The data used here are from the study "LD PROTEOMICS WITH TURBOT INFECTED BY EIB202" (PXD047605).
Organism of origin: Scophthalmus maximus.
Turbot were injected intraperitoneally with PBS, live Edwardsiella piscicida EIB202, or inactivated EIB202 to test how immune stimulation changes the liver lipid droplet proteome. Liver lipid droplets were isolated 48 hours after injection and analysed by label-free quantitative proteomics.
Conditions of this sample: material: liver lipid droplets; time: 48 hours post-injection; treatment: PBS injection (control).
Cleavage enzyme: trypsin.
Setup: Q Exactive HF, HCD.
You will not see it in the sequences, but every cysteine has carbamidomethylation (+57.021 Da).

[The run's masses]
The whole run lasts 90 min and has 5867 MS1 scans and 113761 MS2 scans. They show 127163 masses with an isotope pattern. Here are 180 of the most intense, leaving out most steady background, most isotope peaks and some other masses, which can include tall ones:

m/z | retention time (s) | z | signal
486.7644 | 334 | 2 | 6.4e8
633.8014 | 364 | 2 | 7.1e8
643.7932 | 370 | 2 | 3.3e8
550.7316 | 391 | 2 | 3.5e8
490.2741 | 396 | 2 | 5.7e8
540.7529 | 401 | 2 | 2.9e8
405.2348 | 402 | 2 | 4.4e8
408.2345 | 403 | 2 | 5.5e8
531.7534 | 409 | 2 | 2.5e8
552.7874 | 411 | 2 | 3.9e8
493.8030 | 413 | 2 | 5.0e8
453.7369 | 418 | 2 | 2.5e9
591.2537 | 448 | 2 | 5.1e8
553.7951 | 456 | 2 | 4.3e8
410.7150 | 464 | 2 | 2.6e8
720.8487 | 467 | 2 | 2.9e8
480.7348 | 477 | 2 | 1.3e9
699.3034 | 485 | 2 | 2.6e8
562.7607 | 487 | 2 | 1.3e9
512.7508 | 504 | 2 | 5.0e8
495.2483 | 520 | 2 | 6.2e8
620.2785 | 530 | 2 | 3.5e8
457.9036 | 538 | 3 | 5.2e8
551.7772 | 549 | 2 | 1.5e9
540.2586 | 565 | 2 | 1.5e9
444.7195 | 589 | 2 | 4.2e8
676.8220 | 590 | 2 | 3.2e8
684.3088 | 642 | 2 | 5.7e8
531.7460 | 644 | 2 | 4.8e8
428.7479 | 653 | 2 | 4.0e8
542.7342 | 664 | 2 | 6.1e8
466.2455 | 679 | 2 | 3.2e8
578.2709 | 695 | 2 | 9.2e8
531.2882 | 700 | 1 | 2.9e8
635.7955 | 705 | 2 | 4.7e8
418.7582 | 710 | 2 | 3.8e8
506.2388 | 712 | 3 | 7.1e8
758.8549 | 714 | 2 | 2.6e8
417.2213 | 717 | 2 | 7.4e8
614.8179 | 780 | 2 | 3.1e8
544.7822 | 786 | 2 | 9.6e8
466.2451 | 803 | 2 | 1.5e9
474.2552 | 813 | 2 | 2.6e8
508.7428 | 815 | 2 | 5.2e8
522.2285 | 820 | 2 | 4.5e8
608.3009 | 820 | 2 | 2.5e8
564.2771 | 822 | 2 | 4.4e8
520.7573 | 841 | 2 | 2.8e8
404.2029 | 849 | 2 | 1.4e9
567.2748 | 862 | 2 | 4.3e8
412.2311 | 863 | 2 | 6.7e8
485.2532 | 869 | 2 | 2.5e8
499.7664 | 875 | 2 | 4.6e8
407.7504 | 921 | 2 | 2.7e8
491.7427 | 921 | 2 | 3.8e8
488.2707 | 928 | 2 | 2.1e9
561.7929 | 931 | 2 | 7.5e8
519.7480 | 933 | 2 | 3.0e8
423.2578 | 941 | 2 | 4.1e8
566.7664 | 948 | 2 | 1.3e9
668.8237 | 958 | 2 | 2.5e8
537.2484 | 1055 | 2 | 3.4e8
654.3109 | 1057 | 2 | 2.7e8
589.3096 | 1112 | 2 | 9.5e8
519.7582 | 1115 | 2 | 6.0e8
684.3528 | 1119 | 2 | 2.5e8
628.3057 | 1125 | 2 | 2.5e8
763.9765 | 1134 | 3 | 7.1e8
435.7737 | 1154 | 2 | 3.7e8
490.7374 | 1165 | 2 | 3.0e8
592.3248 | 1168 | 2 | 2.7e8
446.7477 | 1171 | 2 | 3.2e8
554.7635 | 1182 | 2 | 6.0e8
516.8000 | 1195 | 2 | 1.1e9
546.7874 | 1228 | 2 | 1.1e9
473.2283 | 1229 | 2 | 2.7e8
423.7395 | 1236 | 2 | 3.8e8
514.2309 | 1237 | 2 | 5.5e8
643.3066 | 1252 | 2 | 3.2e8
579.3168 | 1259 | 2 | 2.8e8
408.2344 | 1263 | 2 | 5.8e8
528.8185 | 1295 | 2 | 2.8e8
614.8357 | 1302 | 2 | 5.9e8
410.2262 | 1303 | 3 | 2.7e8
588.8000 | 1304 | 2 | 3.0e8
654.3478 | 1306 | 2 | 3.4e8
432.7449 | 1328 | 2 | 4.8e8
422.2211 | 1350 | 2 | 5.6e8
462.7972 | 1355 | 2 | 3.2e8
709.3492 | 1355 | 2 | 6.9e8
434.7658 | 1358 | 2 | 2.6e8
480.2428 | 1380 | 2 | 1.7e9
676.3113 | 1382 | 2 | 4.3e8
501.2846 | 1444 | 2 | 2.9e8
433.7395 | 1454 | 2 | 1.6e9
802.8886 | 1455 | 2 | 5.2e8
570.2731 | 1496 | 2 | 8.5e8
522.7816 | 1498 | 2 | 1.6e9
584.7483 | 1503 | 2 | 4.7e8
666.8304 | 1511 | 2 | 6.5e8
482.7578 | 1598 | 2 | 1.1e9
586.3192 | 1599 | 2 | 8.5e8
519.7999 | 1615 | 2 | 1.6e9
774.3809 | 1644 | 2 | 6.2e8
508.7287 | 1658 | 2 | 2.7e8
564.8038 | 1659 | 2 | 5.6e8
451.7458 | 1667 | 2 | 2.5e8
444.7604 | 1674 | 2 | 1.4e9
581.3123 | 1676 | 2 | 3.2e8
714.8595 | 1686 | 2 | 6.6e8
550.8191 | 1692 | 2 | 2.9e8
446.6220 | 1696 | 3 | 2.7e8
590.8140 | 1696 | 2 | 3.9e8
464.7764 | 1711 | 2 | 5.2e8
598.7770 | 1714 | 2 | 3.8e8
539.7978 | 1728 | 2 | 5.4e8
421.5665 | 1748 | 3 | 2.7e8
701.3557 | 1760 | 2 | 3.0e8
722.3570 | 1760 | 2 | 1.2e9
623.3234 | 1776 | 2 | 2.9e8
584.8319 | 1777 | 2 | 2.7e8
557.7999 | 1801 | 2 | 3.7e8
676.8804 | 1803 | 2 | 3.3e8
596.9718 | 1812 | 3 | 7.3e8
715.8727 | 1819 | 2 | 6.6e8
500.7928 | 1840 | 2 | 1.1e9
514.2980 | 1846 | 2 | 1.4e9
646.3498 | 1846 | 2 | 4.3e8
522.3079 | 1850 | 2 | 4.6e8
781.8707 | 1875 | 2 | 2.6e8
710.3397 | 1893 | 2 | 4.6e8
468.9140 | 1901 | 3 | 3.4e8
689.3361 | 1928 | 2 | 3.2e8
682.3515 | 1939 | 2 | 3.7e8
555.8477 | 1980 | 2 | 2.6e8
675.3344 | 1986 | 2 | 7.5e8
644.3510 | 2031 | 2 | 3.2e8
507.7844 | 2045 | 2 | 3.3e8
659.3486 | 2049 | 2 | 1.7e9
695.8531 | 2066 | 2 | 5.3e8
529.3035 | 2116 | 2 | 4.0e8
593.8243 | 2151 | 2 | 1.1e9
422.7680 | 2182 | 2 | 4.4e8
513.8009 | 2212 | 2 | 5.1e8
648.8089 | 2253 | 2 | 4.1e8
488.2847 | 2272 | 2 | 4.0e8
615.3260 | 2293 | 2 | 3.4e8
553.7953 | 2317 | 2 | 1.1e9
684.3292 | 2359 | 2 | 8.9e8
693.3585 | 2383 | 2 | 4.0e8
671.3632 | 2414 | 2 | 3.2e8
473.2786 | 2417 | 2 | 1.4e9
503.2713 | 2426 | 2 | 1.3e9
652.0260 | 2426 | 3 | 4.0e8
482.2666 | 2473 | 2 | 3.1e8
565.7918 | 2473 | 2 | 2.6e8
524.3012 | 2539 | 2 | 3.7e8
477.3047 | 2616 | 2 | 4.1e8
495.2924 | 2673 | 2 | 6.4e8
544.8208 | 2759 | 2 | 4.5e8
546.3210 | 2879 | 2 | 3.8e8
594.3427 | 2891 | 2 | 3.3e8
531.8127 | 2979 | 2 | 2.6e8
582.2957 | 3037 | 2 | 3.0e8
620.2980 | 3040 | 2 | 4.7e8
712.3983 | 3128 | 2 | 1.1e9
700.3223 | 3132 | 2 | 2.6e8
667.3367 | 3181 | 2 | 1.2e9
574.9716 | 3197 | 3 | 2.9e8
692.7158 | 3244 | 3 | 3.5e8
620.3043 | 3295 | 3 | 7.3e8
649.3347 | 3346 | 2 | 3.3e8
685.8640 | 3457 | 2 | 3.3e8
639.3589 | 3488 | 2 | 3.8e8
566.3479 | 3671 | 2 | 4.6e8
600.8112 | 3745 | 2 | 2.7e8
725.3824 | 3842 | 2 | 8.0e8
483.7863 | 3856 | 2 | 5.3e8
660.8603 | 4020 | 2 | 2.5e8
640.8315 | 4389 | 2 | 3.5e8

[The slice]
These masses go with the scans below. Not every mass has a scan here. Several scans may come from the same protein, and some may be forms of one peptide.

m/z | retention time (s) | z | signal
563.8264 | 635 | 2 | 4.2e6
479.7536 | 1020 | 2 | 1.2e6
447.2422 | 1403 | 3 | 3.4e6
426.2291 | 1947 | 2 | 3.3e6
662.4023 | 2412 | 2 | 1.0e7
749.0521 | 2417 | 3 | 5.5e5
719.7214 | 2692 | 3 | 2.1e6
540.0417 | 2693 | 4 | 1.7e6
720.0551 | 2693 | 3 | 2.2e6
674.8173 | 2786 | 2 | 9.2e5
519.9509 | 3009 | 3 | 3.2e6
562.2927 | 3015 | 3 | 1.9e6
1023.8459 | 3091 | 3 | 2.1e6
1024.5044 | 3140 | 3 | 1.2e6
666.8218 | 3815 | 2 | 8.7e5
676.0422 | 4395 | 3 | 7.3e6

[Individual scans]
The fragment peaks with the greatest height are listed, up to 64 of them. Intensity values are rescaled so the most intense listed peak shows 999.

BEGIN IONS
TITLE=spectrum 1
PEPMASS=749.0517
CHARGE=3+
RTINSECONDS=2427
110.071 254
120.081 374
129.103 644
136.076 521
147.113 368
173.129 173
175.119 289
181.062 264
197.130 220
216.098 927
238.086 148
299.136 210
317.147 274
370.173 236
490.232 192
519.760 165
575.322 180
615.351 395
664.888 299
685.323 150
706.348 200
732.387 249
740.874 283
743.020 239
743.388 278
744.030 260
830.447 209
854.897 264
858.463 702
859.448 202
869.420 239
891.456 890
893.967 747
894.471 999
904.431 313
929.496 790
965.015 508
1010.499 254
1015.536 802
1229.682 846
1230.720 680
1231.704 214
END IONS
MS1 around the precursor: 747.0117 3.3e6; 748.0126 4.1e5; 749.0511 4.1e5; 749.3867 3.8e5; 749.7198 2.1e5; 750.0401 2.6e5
Peaks accounted for: 120.081 = imm. F; 175.119 = y1; 197.130 = internal VP; 216.098 = b2; 299.136 = b3-H2O; 317.147 = b3; 370.173 = b4-H2O; 615.351 = y10²⁺; 664.888 = y11²⁺; 743.388 = parent-NH3³⁺; 858.463 = y15²⁺; 891.456 = y7; 893.967 = y16²⁺; 894.471 = y16²⁺ 13C; 929.496 = y17²⁺; 965.015 = y18²⁺; 1015.536 = y19²⁺; 1229.682 = y10
Top candidate: SQTAAAGQSDVPLKPEEFTIR
Posterior probability: 90%

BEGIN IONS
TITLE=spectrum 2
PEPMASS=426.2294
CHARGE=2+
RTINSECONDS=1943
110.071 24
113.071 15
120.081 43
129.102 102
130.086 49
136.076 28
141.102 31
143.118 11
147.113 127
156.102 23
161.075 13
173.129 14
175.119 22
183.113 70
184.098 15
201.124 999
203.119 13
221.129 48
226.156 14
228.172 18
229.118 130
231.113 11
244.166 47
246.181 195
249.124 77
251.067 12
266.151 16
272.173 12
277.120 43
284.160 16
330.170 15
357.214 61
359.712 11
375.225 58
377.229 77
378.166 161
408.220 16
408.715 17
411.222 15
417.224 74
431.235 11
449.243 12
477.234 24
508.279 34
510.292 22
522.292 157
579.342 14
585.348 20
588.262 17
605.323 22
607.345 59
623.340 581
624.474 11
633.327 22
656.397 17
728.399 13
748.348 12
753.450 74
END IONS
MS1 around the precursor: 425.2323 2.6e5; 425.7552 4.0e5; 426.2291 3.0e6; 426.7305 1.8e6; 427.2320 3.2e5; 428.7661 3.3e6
Peaks accounted for: 120.081 = imm. F; 129.102 = y1-H2O; 130.086 = y1-NH3; 147.113 = y1; 201.124 = a2; 221.129 = internal TF-CO; 228.172 = y2-H2O; 229.118 = b2; 231.113 = internal TF-H2O; 246.181 = y2; 249.124 = internal TF; 277.120 = internal FE; 330.170 = b3; 357.214 = y3-H2O; 359.712 = y6-H2O²⁺; 375.225 = y3; 378.166 = internal TFE; 417.224 = parent-H2O²⁺; 477.234 = b4; 522.292 = y4; 588.262 = b5-H2O; 623.340 = y5
Top candidate: DLTFEVK
Posterior probability: 85%

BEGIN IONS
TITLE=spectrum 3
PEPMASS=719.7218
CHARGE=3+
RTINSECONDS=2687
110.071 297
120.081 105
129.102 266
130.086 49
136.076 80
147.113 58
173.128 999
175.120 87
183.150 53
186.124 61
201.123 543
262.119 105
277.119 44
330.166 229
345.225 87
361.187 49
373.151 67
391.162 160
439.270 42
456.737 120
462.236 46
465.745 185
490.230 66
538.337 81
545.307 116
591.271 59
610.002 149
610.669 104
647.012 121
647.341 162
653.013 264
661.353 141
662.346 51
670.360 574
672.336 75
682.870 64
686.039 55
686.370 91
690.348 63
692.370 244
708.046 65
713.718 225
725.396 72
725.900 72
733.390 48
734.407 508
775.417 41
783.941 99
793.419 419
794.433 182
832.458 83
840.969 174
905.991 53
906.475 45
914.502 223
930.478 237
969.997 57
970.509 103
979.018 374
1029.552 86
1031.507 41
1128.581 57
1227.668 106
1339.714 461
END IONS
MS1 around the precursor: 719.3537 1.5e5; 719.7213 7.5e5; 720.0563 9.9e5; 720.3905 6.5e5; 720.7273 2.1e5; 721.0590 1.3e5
Peaks accounted for: 110.071 = imm. H; 120.081 = imm. F; 173.128 = a2; 175.120 = y1; 201.123 = b2; 262.119 = internal FN; 277.119 = internal EF; 330.166 = b3; 345.225 = y3; 361.187 = internal FNV; 373.151 = internal EFN-H2O; 391.162 = internal EFN; 439.270 = internal NVKP; 456.737 = y8-H2O²⁺; 465.745 = y8²⁺; 490.230 = internal VEFN; 545.307 = y5; 591.271 = b5; 610.002 = y17³⁺; 653.013 = y18³⁺; 661.353 = y13-H2O²⁺; 662.346 = a6; 670.360 = y13²⁺; 672.336 = b6-H2O; 682.870 = b13²⁺; 686.039 = y19³⁺; 686.370 = y19³⁺ 13C; 690.348 = b6; 692.370 = y6; 713.718 = parent-H2O³⁺; 725.396 = y14-H2O²⁺; 725.900 = y14-NH3²⁺; 733.390 = b14²⁺; 734.407 = y14²⁺; 775.417 = y7-H2O; 783.941 = y15²⁺; 793.419 = y7; 832.458 = y16-NH3²⁺; 840.969 = y16²⁺; 905.991 = y17-NH3²⁺; 914.502 = y17²⁺; 930.478 = y8; 970.509 = y18-NH3²⁺; 979.018 = y18²⁺; 1227.668 = b12; 1339.714 = y13
Top candidate: TVEFNVKPGGVVHTFAEGIR
Posterior probability: 99%

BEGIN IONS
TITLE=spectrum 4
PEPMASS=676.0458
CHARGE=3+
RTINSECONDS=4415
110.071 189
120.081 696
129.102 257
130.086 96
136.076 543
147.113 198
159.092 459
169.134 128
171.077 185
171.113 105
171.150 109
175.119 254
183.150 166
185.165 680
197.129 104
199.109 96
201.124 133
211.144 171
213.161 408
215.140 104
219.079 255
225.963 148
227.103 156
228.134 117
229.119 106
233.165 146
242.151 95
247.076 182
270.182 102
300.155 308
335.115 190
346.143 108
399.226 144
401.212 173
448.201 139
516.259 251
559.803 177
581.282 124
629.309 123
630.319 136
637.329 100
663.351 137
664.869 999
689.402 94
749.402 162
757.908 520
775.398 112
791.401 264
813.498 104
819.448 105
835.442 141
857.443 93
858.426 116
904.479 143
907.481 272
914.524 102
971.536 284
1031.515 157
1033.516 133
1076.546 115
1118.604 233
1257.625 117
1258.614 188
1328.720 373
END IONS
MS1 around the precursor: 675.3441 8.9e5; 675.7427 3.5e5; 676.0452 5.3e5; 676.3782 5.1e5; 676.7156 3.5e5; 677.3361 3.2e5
Peaks accounted for: 120.081 = imm. F; 159.092 = imm. W; 171.113 = internal LG; 175.119 = y1; 183.150 = internal PL-CO; 185.165 = a2; 197.129 = internal LT-H2O; 199.109 = internal PE-CO; 211.144 = internal PL; 213.161 = b2; 215.140 = internal LT; 227.103 = internal PE; 228.134 = internal NL; 270.182 = b3; 300.155 = internal LGE; 399.226 = b4; 401.212 = y3; 559.803 = y10²⁺; 664.869 = y12²⁺; 749.402 = y13-NH3²⁺; 757.908 = y13²⁺; 907.481 = y16²⁺; 914.524 = y8; 971.536 = y9; 1118.604 = y10; 1328.720 = y12
Top candidate: VLGELWPLFGGNLTKPER
Posterior probability: 99%

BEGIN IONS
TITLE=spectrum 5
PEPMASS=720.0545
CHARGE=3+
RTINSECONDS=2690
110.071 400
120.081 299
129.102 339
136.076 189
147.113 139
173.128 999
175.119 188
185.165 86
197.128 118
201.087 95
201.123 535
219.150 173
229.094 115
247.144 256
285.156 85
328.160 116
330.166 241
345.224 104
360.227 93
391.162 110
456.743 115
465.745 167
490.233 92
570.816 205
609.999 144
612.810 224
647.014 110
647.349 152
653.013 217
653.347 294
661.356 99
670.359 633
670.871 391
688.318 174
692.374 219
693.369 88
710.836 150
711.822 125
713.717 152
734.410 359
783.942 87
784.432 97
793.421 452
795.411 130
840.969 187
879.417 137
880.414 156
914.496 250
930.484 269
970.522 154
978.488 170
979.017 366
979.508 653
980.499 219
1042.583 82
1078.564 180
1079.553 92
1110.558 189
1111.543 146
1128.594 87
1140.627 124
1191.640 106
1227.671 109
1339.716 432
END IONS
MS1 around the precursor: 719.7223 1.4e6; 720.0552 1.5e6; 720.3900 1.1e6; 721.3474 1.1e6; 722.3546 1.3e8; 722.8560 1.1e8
Peaks accounted for: 110.071 = imm. H; 120.081 = imm. F; 173.128 = a2; 175.119 = y1; 201.087 = internal AE; 201.123 = b2; 330.166 = b3; 345.224 = y3; 391.162 = internal EFN; 456.743 = y8-H2O²⁺; 465.745 = y8²⁺; 490.233 = internal VEFN; 609.999 = y17³⁺; 653.013 = y18³⁺; 653.347 = y18³⁺ 13C; 661.356 = y13-H2O²⁺; 670.359 = y13²⁺; 692.374 = y6; 713.717 = parent-H2O³⁺; 734.410 = y14²⁺; 783.942 = y15²⁺; 793.421 = y7; 840.969 = y16²⁺; 914.496 = y17²⁺; 930.484 = y8; 979.017 = y18²⁺; 1227.671 = b12; 1339.716 = y13
Top candidate: TVEFNVKPGGVVHTFAEGIR isolated at M+1
Posterior probability: 99%

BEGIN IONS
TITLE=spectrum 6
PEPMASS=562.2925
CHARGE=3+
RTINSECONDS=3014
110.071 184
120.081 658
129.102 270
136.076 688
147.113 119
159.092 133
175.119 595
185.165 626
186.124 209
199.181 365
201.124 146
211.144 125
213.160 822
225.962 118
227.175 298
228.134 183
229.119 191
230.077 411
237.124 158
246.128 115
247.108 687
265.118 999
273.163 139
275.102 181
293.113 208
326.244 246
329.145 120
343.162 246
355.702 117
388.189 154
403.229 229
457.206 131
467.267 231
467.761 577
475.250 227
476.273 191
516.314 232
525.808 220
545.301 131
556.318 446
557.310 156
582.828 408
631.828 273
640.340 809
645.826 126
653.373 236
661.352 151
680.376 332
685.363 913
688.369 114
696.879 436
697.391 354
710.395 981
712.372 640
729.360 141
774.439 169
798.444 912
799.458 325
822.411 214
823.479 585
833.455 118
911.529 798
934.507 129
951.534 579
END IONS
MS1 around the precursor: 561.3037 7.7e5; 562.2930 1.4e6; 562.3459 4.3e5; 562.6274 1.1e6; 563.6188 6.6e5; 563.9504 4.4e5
Peaks accounted for: 110.071 = imm. H; 136.076 = imm. Y; 175.119 = y1; 199.181 = internal IL-CO; 201.124 = internal LD-CO; 227.175 = internal IL; 228.134 = internal VQ; 229.119 = internal LD; 230.077 = internal DN; 265.118 = a2; 275.102 = b2-H2O; 293.113 = b2; 329.145 = internal DNV; 343.162 = internal LDN; 355.702 = y6²⁺; 388.189 = b3-H2O; 403.229 = y3; 457.206 = internal DNVQ; 467.267 = y8-H2O²⁺; 467.761 = y8-NH3²⁺; 476.273 = y8²⁺; 516.314 = y4; 525.808 = y9²⁺; 582.828 = y10²⁺; 631.828 = y11-NH3²⁺; 640.340 = y11²⁺; 653.373 = y5; 688.369 = y12-NH3²⁺; 696.879 = y12²⁺; 710.395 = y6; 823.479 = y7; 934.507 = y8-NH3; 951.534 = y8
Top candidate: EYLDNVQLGHILDR
Posterior probability: 99%

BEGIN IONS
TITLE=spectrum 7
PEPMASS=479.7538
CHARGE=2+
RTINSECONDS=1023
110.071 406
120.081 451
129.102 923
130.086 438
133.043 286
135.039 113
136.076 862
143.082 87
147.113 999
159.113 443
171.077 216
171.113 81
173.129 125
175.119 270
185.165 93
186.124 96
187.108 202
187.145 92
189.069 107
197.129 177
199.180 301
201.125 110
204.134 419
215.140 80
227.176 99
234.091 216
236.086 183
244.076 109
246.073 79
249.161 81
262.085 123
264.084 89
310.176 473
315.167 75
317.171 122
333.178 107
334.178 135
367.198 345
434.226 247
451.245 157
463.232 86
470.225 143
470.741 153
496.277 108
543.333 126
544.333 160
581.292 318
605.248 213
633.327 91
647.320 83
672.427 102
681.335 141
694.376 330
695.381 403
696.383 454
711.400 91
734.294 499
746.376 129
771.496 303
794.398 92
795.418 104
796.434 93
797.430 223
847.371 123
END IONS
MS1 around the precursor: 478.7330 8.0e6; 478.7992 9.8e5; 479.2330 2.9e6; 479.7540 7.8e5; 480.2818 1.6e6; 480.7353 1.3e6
Peaks accounted for: 110.071 = imm. H; 120.081 = imm. F; 129.102 = y1-H2O; 130.086 = y1-NH3; 147.113 = y1; 317.171 = y5²⁺; 463.232 = b4; 496.277 = y4; 647.320 = b6-H2O
Top candidate: (-17.03)-QTIHTTFK
Posterior probability: 90%

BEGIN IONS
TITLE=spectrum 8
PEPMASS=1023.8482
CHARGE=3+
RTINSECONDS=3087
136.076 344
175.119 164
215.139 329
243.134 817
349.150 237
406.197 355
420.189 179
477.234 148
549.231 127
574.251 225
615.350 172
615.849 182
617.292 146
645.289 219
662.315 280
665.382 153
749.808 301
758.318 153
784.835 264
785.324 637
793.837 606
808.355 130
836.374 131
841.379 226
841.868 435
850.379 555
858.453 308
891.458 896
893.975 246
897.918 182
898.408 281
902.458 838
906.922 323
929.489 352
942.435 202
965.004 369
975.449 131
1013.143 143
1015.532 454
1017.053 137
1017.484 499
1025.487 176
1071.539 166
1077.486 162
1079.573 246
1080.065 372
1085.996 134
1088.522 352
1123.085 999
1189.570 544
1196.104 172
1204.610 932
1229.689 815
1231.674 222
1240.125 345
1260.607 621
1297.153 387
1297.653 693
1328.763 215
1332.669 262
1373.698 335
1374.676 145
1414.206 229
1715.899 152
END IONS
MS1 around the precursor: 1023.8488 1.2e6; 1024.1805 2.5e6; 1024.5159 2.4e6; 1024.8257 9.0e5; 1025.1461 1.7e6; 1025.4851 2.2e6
Against scan 1, this peptide measures about 824.39 Da heavier. Shared peaks include that scan's y7, y10, y10²⁺, y15²⁺, y16²⁺, y17²⁺, y18²⁺ and y19²⁺.
Peaks accounted for: 136.076 = imm. Y; 175.119 = y1; 215.139 = a2; 243.134 = b2; 349.150 = internal YAN; 406.197 = b3; 420.189 = internal YANA; 477.234 = b4; 574.251 = b5-NH3; 615.350 = y10²⁺; 615.849 = y10²⁺ 13C; 645.289 = b6-NH3; 662.315 = b6; 808.355 = b7-NH3; 858.453 = y15²⁺; 891.458 = y7; 893.975 = y16²⁺; 929.489 = y17²⁺; 965.004 = y18²⁺; 1015.532 = y19²⁺; 1079.573 = y20²⁺; 1080.065 = y20²⁺ 13C; 1123.085 = y21²⁺; 1196.104 = y22-NH3²⁺; 1204.610 = y22²⁺; 1229.689 = y10; 1240.125 = y23²⁺; 1297.153 = y24²⁺; 1297.653 = y24²⁺ 13C; 1328.763 = y11; 1332.669 = y25²⁺; 1414.206 = y26²⁺; 1715.899 = y15
Top candidate: IEYANAYSQTAAAGQSDVPLKPEEFTIR
Posterior probability: 99%

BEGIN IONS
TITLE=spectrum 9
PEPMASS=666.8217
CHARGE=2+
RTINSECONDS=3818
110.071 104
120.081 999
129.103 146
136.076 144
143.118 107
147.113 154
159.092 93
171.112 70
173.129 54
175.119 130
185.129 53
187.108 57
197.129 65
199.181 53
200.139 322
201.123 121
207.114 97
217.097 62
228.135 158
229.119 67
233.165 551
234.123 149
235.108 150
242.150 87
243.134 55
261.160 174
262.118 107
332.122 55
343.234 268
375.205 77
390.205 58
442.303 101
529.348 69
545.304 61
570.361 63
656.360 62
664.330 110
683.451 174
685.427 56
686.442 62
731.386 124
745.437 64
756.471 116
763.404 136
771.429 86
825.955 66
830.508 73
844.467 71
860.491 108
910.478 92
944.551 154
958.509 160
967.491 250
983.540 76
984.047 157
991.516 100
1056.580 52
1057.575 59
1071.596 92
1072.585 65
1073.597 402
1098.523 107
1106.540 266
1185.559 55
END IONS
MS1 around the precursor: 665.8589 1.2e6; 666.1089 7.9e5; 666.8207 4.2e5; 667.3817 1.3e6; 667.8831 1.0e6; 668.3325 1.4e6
Peaks accounted for: 120.081 = imm. F; 129.103 = y1-H2O; 147.113 = y1; 200.139 = y2-H2O; 201.123 = y2-NH3; 207.114 = a2; 217.097 = b2-H2O; 235.108 = b2; 664.330 = y6; 763.404 = y7; 910.478 = y8; 967.491 = y9; 1098.523 = y10; 1185.559 = y11
Top candidate: FSMGFVDSMIAK
Posterior probability: 99%
Likely also present: FIENFLQVPVK, charge 2, m/z 667.38; its peaks: 261.160 = b2; 343.234 = y3; 390.205 = b3; 442.303 = y4; 570.361 = y5; 830.508 = y7; 944.551 = y8; 1073.597 = y9

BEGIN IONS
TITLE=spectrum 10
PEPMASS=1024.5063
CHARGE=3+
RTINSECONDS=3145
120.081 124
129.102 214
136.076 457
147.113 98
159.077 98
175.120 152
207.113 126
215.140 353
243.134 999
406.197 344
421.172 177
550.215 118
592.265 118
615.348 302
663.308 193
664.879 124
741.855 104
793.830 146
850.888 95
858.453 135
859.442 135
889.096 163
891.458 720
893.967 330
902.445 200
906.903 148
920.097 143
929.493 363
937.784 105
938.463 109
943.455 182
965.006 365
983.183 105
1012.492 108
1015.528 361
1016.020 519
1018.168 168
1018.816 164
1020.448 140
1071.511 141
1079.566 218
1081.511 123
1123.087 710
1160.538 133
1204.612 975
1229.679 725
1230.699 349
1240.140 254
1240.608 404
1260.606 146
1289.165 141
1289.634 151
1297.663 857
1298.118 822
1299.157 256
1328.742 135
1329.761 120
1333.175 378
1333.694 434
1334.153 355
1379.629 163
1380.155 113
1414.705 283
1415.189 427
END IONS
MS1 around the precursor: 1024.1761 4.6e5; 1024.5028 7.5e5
Peaks accounted for: 120.081 = imm. F; 136.076 = imm. Y; 175.120 = y1; 215.140 = a2; 243.134 = b2; 406.197 = b3; 421.172 = internal YAN(+0.98)A; 592.265 = b5; 615.348 = y10²⁺; 663.308 = b6; 664.879 = y11²⁺; 858.453 = y15²⁺; 891.458 = y7; 893.967 = y16²⁺; 929.493 = y17²⁺; 965.006 = y18²⁺; 1015.528 = y19²⁺; 1018.168 = parent-H2O³⁺; 1079.566 = y20²⁺; 1081.511 = b21-H2O²⁺; 1123.087 = y21²⁺; 1204.612 = y22²⁺; 1229.679 = y10; 1240.140 = y23²⁺; 1297.663 = y24²⁺; 1328.742 = y11; 1333.175 = y25²⁺; 1414.705 = y26²⁺
Top candidate: IEYAN(+0.98)AYSQTAAAGQSDVPLKPEEFTIR isolated at M+1
Posterior probability: 90%

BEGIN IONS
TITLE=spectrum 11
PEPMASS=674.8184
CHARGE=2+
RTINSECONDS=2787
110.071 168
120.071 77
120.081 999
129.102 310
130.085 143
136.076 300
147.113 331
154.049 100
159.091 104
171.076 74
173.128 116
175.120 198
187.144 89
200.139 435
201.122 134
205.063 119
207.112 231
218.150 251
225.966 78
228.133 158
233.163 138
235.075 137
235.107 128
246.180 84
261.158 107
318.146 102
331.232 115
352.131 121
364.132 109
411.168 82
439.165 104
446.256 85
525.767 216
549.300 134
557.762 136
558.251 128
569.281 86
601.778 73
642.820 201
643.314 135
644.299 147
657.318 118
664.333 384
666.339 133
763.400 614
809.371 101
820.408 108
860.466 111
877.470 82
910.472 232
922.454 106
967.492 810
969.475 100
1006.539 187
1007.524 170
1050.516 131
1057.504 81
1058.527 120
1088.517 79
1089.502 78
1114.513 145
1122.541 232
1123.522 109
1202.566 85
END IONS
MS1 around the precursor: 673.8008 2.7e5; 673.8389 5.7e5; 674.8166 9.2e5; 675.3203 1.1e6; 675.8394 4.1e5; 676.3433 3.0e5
Compared with scan 9, the neutral mass is about 15.99 Da heavier. The peaks in common include scan 9's b2, y1, y6, y7, y8 and y9. Moved by the same mass: scan 9's y10 to 1114.513.
Peaks accounted for: 120.081 = imm. F; 129.102 = y1-H2O; 130.085 = y1-NH3; 147.113 = y1; 200.139 = y2-H2O; 201.122 = y2-NH3; 205.063 = internal M(+15.99)G; 207.112 = a2; 218.150 = y2; 235.075 = internal SM(+15.99); 235.107 = b2; 318.146 = b3-CH4SO; 331.232 = y3; 352.131 = internal M(+15.99)GF; 364.132 = b3-H2O; 411.168 = a4; 439.165 = b4; 525.767 = y10-CH4SO²⁺; 549.300 = y5; 557.762 = y10²⁺; 642.820 = parent-CH4SO²⁺; 664.333 = y6; 763.400 = y7; 910.472 = y8; 967.492 = y9; 1114.513 = y10
Top candidate: FSM(+15.99)GFVDSMIAK
Posterior probability: 99%

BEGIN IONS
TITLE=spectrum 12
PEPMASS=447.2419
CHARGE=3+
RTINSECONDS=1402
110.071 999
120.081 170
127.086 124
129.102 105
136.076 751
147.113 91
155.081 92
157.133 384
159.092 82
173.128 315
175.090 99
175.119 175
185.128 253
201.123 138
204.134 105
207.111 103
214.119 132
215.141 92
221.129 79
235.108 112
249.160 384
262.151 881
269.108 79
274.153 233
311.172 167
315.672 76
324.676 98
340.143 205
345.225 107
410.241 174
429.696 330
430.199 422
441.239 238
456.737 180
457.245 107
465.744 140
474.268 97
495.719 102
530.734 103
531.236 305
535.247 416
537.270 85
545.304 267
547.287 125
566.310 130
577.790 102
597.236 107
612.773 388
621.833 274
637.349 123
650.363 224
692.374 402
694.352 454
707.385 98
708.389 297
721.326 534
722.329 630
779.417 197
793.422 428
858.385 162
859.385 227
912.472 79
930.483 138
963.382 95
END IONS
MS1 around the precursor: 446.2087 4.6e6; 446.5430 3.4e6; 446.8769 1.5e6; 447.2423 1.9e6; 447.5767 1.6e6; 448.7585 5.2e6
Compared with scan 3, the neutral mass is about 817.44 Da lighter. Recurring here: scan 3's y1, y3, y5, y6, y7, y8 and y8²⁺. Shifted by that mass, divided by the ion's charge: scan 3's b13²⁺ to 274.153 (b6²⁺ here), b14²⁺ to 324.676 (b7²⁺ here).
Peaks accounted for: 110.071 = imm. H; 120.081 = imm. F; 127.086 = a2; 155.081 = b2; 175.119 = y1; 214.119 = internal GGV; 274.153 = b6²⁺; 311.172 = b4; 315.672 = b7-H2O²⁺; 324.676 = b7²⁺; 345.225 = y3; 410.241 = b5; 441.239 = parent-H2O³⁺; 456.737 = y8-H2O²⁺; 457.245 = y4-NH3; 465.744 = y8²⁺; 474.268 = y4; 545.304 = y5; 621.833 = y12²⁺; 692.374 = y6; 793.422 = y7; 912.472 = y8-H2O; 930.483 = y8
Top candidate: PGGVVHTFAEGIR
Posterior probability: 99%

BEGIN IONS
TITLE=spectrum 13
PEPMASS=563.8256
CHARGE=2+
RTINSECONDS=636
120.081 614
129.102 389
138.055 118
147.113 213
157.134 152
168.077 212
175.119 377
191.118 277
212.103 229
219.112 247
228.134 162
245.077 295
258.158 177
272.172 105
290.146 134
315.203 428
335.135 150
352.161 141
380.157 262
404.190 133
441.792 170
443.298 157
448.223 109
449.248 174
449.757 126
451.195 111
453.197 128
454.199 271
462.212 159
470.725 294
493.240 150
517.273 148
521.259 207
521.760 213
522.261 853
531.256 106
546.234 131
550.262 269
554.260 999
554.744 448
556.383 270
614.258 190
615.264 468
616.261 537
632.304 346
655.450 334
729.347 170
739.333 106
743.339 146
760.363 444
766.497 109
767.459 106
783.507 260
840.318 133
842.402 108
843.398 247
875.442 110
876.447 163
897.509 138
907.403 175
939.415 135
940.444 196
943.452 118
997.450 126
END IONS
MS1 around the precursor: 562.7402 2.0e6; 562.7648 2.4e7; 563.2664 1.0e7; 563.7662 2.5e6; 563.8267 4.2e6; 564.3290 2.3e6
Peaks accounted for: 175.119 = y1; 245.077 = b2; 272.172 = y2; 441.792 = y7²⁺; 554.260 = b5-NH3; 783.507 = y6
Top candidate: EDVRAKRPR
Posterior probability: 50%

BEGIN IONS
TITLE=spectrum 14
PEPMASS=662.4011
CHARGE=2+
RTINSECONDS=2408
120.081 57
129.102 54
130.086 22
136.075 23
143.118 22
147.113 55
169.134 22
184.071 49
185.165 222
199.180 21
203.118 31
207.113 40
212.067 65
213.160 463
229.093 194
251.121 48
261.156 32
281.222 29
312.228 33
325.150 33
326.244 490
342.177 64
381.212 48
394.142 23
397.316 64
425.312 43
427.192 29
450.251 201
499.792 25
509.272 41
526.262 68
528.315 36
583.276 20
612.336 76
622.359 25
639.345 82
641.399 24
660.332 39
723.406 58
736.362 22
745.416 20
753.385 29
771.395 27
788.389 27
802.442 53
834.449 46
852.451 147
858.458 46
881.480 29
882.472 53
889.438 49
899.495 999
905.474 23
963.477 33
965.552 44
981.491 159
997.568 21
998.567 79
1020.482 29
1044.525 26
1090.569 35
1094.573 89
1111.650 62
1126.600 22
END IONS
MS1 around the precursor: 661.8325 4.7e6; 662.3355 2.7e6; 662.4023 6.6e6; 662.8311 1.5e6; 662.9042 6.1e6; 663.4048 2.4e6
Peaks accounted for: 129.102 = y1-H2O; 130.086 = y1-NH3; 147.113 = y1; 185.165 = a2; 213.160 = b2; 261.156 = y2; 312.228 = internal VLV; 326.244 = b3; 397.316 = a4; 425.312 = b4; 427.192 = internal PGSGQ; 450.251 = y9²⁺; 526.262 = internal PGSGQV; 745.416 = y7; 802.442 = y8; 881.480 = y9-H2O; 882.472 = y9-NH3; 899.495 = y9; 998.567 = y10; 1111.650 = y11
Top candidate: LVLVPGSGQVINK
Posterior probability: 99%
Likely also present: NNLEETIQSFK, charge 2, m/z 661.83; its peaks: 229.093 = b2; 342.177 = b3; 381.212 = y3; 509.272 = y4; 622.359 = y5; 723.406 = y6; 852.451 = y7; 981.491 = y8; 1094.573 = y9

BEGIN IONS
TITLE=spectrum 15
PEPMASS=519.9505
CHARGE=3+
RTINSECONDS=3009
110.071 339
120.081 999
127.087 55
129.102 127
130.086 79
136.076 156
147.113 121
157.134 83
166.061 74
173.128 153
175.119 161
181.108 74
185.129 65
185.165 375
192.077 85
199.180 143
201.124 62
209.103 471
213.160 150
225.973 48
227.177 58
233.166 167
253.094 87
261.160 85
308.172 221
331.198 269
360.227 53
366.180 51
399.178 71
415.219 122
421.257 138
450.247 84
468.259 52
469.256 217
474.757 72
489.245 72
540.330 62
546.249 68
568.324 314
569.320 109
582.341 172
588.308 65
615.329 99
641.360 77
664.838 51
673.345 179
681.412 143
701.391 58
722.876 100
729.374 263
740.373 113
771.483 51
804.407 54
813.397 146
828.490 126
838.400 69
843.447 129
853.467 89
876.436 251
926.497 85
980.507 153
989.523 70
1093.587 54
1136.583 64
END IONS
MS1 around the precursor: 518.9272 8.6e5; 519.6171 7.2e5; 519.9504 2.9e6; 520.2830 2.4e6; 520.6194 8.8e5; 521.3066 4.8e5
Peaks accounted for: 110.071 = imm. H; 120.081 = imm. F; 175.119 = y1; 185.165 = a2; 213.160 = b2; 366.180 = internal DHL; 399.178 = internal HNF; 415.219 = b7²⁺; 469.256 = y3; 582.341 = y4; 664.838 = y10-NH3²⁺; 673.345 = y10²⁺; 722.876 = y11²⁺; 843.447 = y6; 980.507 = y7; 1093.587 = y8
Top candidate: LVDHLHNFIFFR
Posterior probability: 99%
Likely also present: AHVLFIFNFHPSK, charge 3, m/z 519.62; its peaks: 147.113 = y1; 209.103 = b2; 308.172 = b3; 331.198 = y3; 421.257 = b4; 468.259 = y4; 568.324 = b5; 615.329 = y5; 681.412 = b6; 876.436 = y7; 989.523 = y8; 1136.583 = y9

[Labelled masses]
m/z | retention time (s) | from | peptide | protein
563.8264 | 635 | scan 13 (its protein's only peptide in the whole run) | EDVRAKRPR (uncertain) | Uncharacterized protein (A0A6A4S102), if the peptide is right (rests on one peptide)
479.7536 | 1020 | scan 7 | (-17.03)-QTIHTTFK | ATP-binding cassette sub-family D member 3 (A0A6A4S5V1)
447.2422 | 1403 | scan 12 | PGGVVHTFAEGIR | mydgf
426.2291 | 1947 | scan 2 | DLTFEVK | ATP-binding cassette sub-family D member 3 (A0A6A4S5V1)
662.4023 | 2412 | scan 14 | LVLVPGSGQVINK | ATP-binding cassette sub-family D member 3 (A0A6A4S5V1)
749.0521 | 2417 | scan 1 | SQTAAAGQSDVPLKPEEFTIR | mydgf
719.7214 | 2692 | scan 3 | TVEFNVKPGGVVHTFAEGIR | mydgf
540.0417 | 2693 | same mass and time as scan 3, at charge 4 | TVEFNVKPGGVVHTFAEGIR | mydgf
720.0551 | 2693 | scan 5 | TVEFNVKPGGVVHTFAEGIR isolated at M+1 | mydgf
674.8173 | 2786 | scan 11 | FSM(+15.99)GFVDSMIAK | ATP-binding cassette sub-family D member 3 (A0A6A4S5V1)
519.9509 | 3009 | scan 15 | LVDHLHNFIFFR | ATP-binding cassette sub-family D member 3 (A0A6A4S5V1)
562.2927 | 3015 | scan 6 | EYLDNVQLGHILDR | ATP-binding cassette sub-family D member 3 (A0A6A4S5V1)
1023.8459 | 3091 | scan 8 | IEYANAYSQTAAAGQSDVPLKPEEFTIR | mydgf
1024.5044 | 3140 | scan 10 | IEYAN(+0.98)AYSQTAAAGQSDVPLKPEEFTIR isolated at M+1 | mydgf
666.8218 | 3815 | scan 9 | FSMGFVDSMIAK | ATP-binding cassette sub-family D member 3 (A0A6A4S5V1)
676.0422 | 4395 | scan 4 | VLGELWPLFGGNLTKPER | ATP-binding cassette sub-family D member 3 (A0A6A4S5V1)

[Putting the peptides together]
- Scans 1, 3, 5, 8, 10 and 12: 4 peptides of Myeloid-derived growth factor (mydgf, A0A8D3CDC0). These scans cover residues 36-55 and 113-140 of its 209 residues.
- Scans 2, 4, 6, 7, 9, 11, 14 and 15: 7 peptides of ATP-binding cassette sub-family D member 3 (F2P81_019494, A0A6A4S5V1). These scans cover residues 290-297, 299-322, 424-436, 458-464, 485-502 and 544-557 of its 989 residues.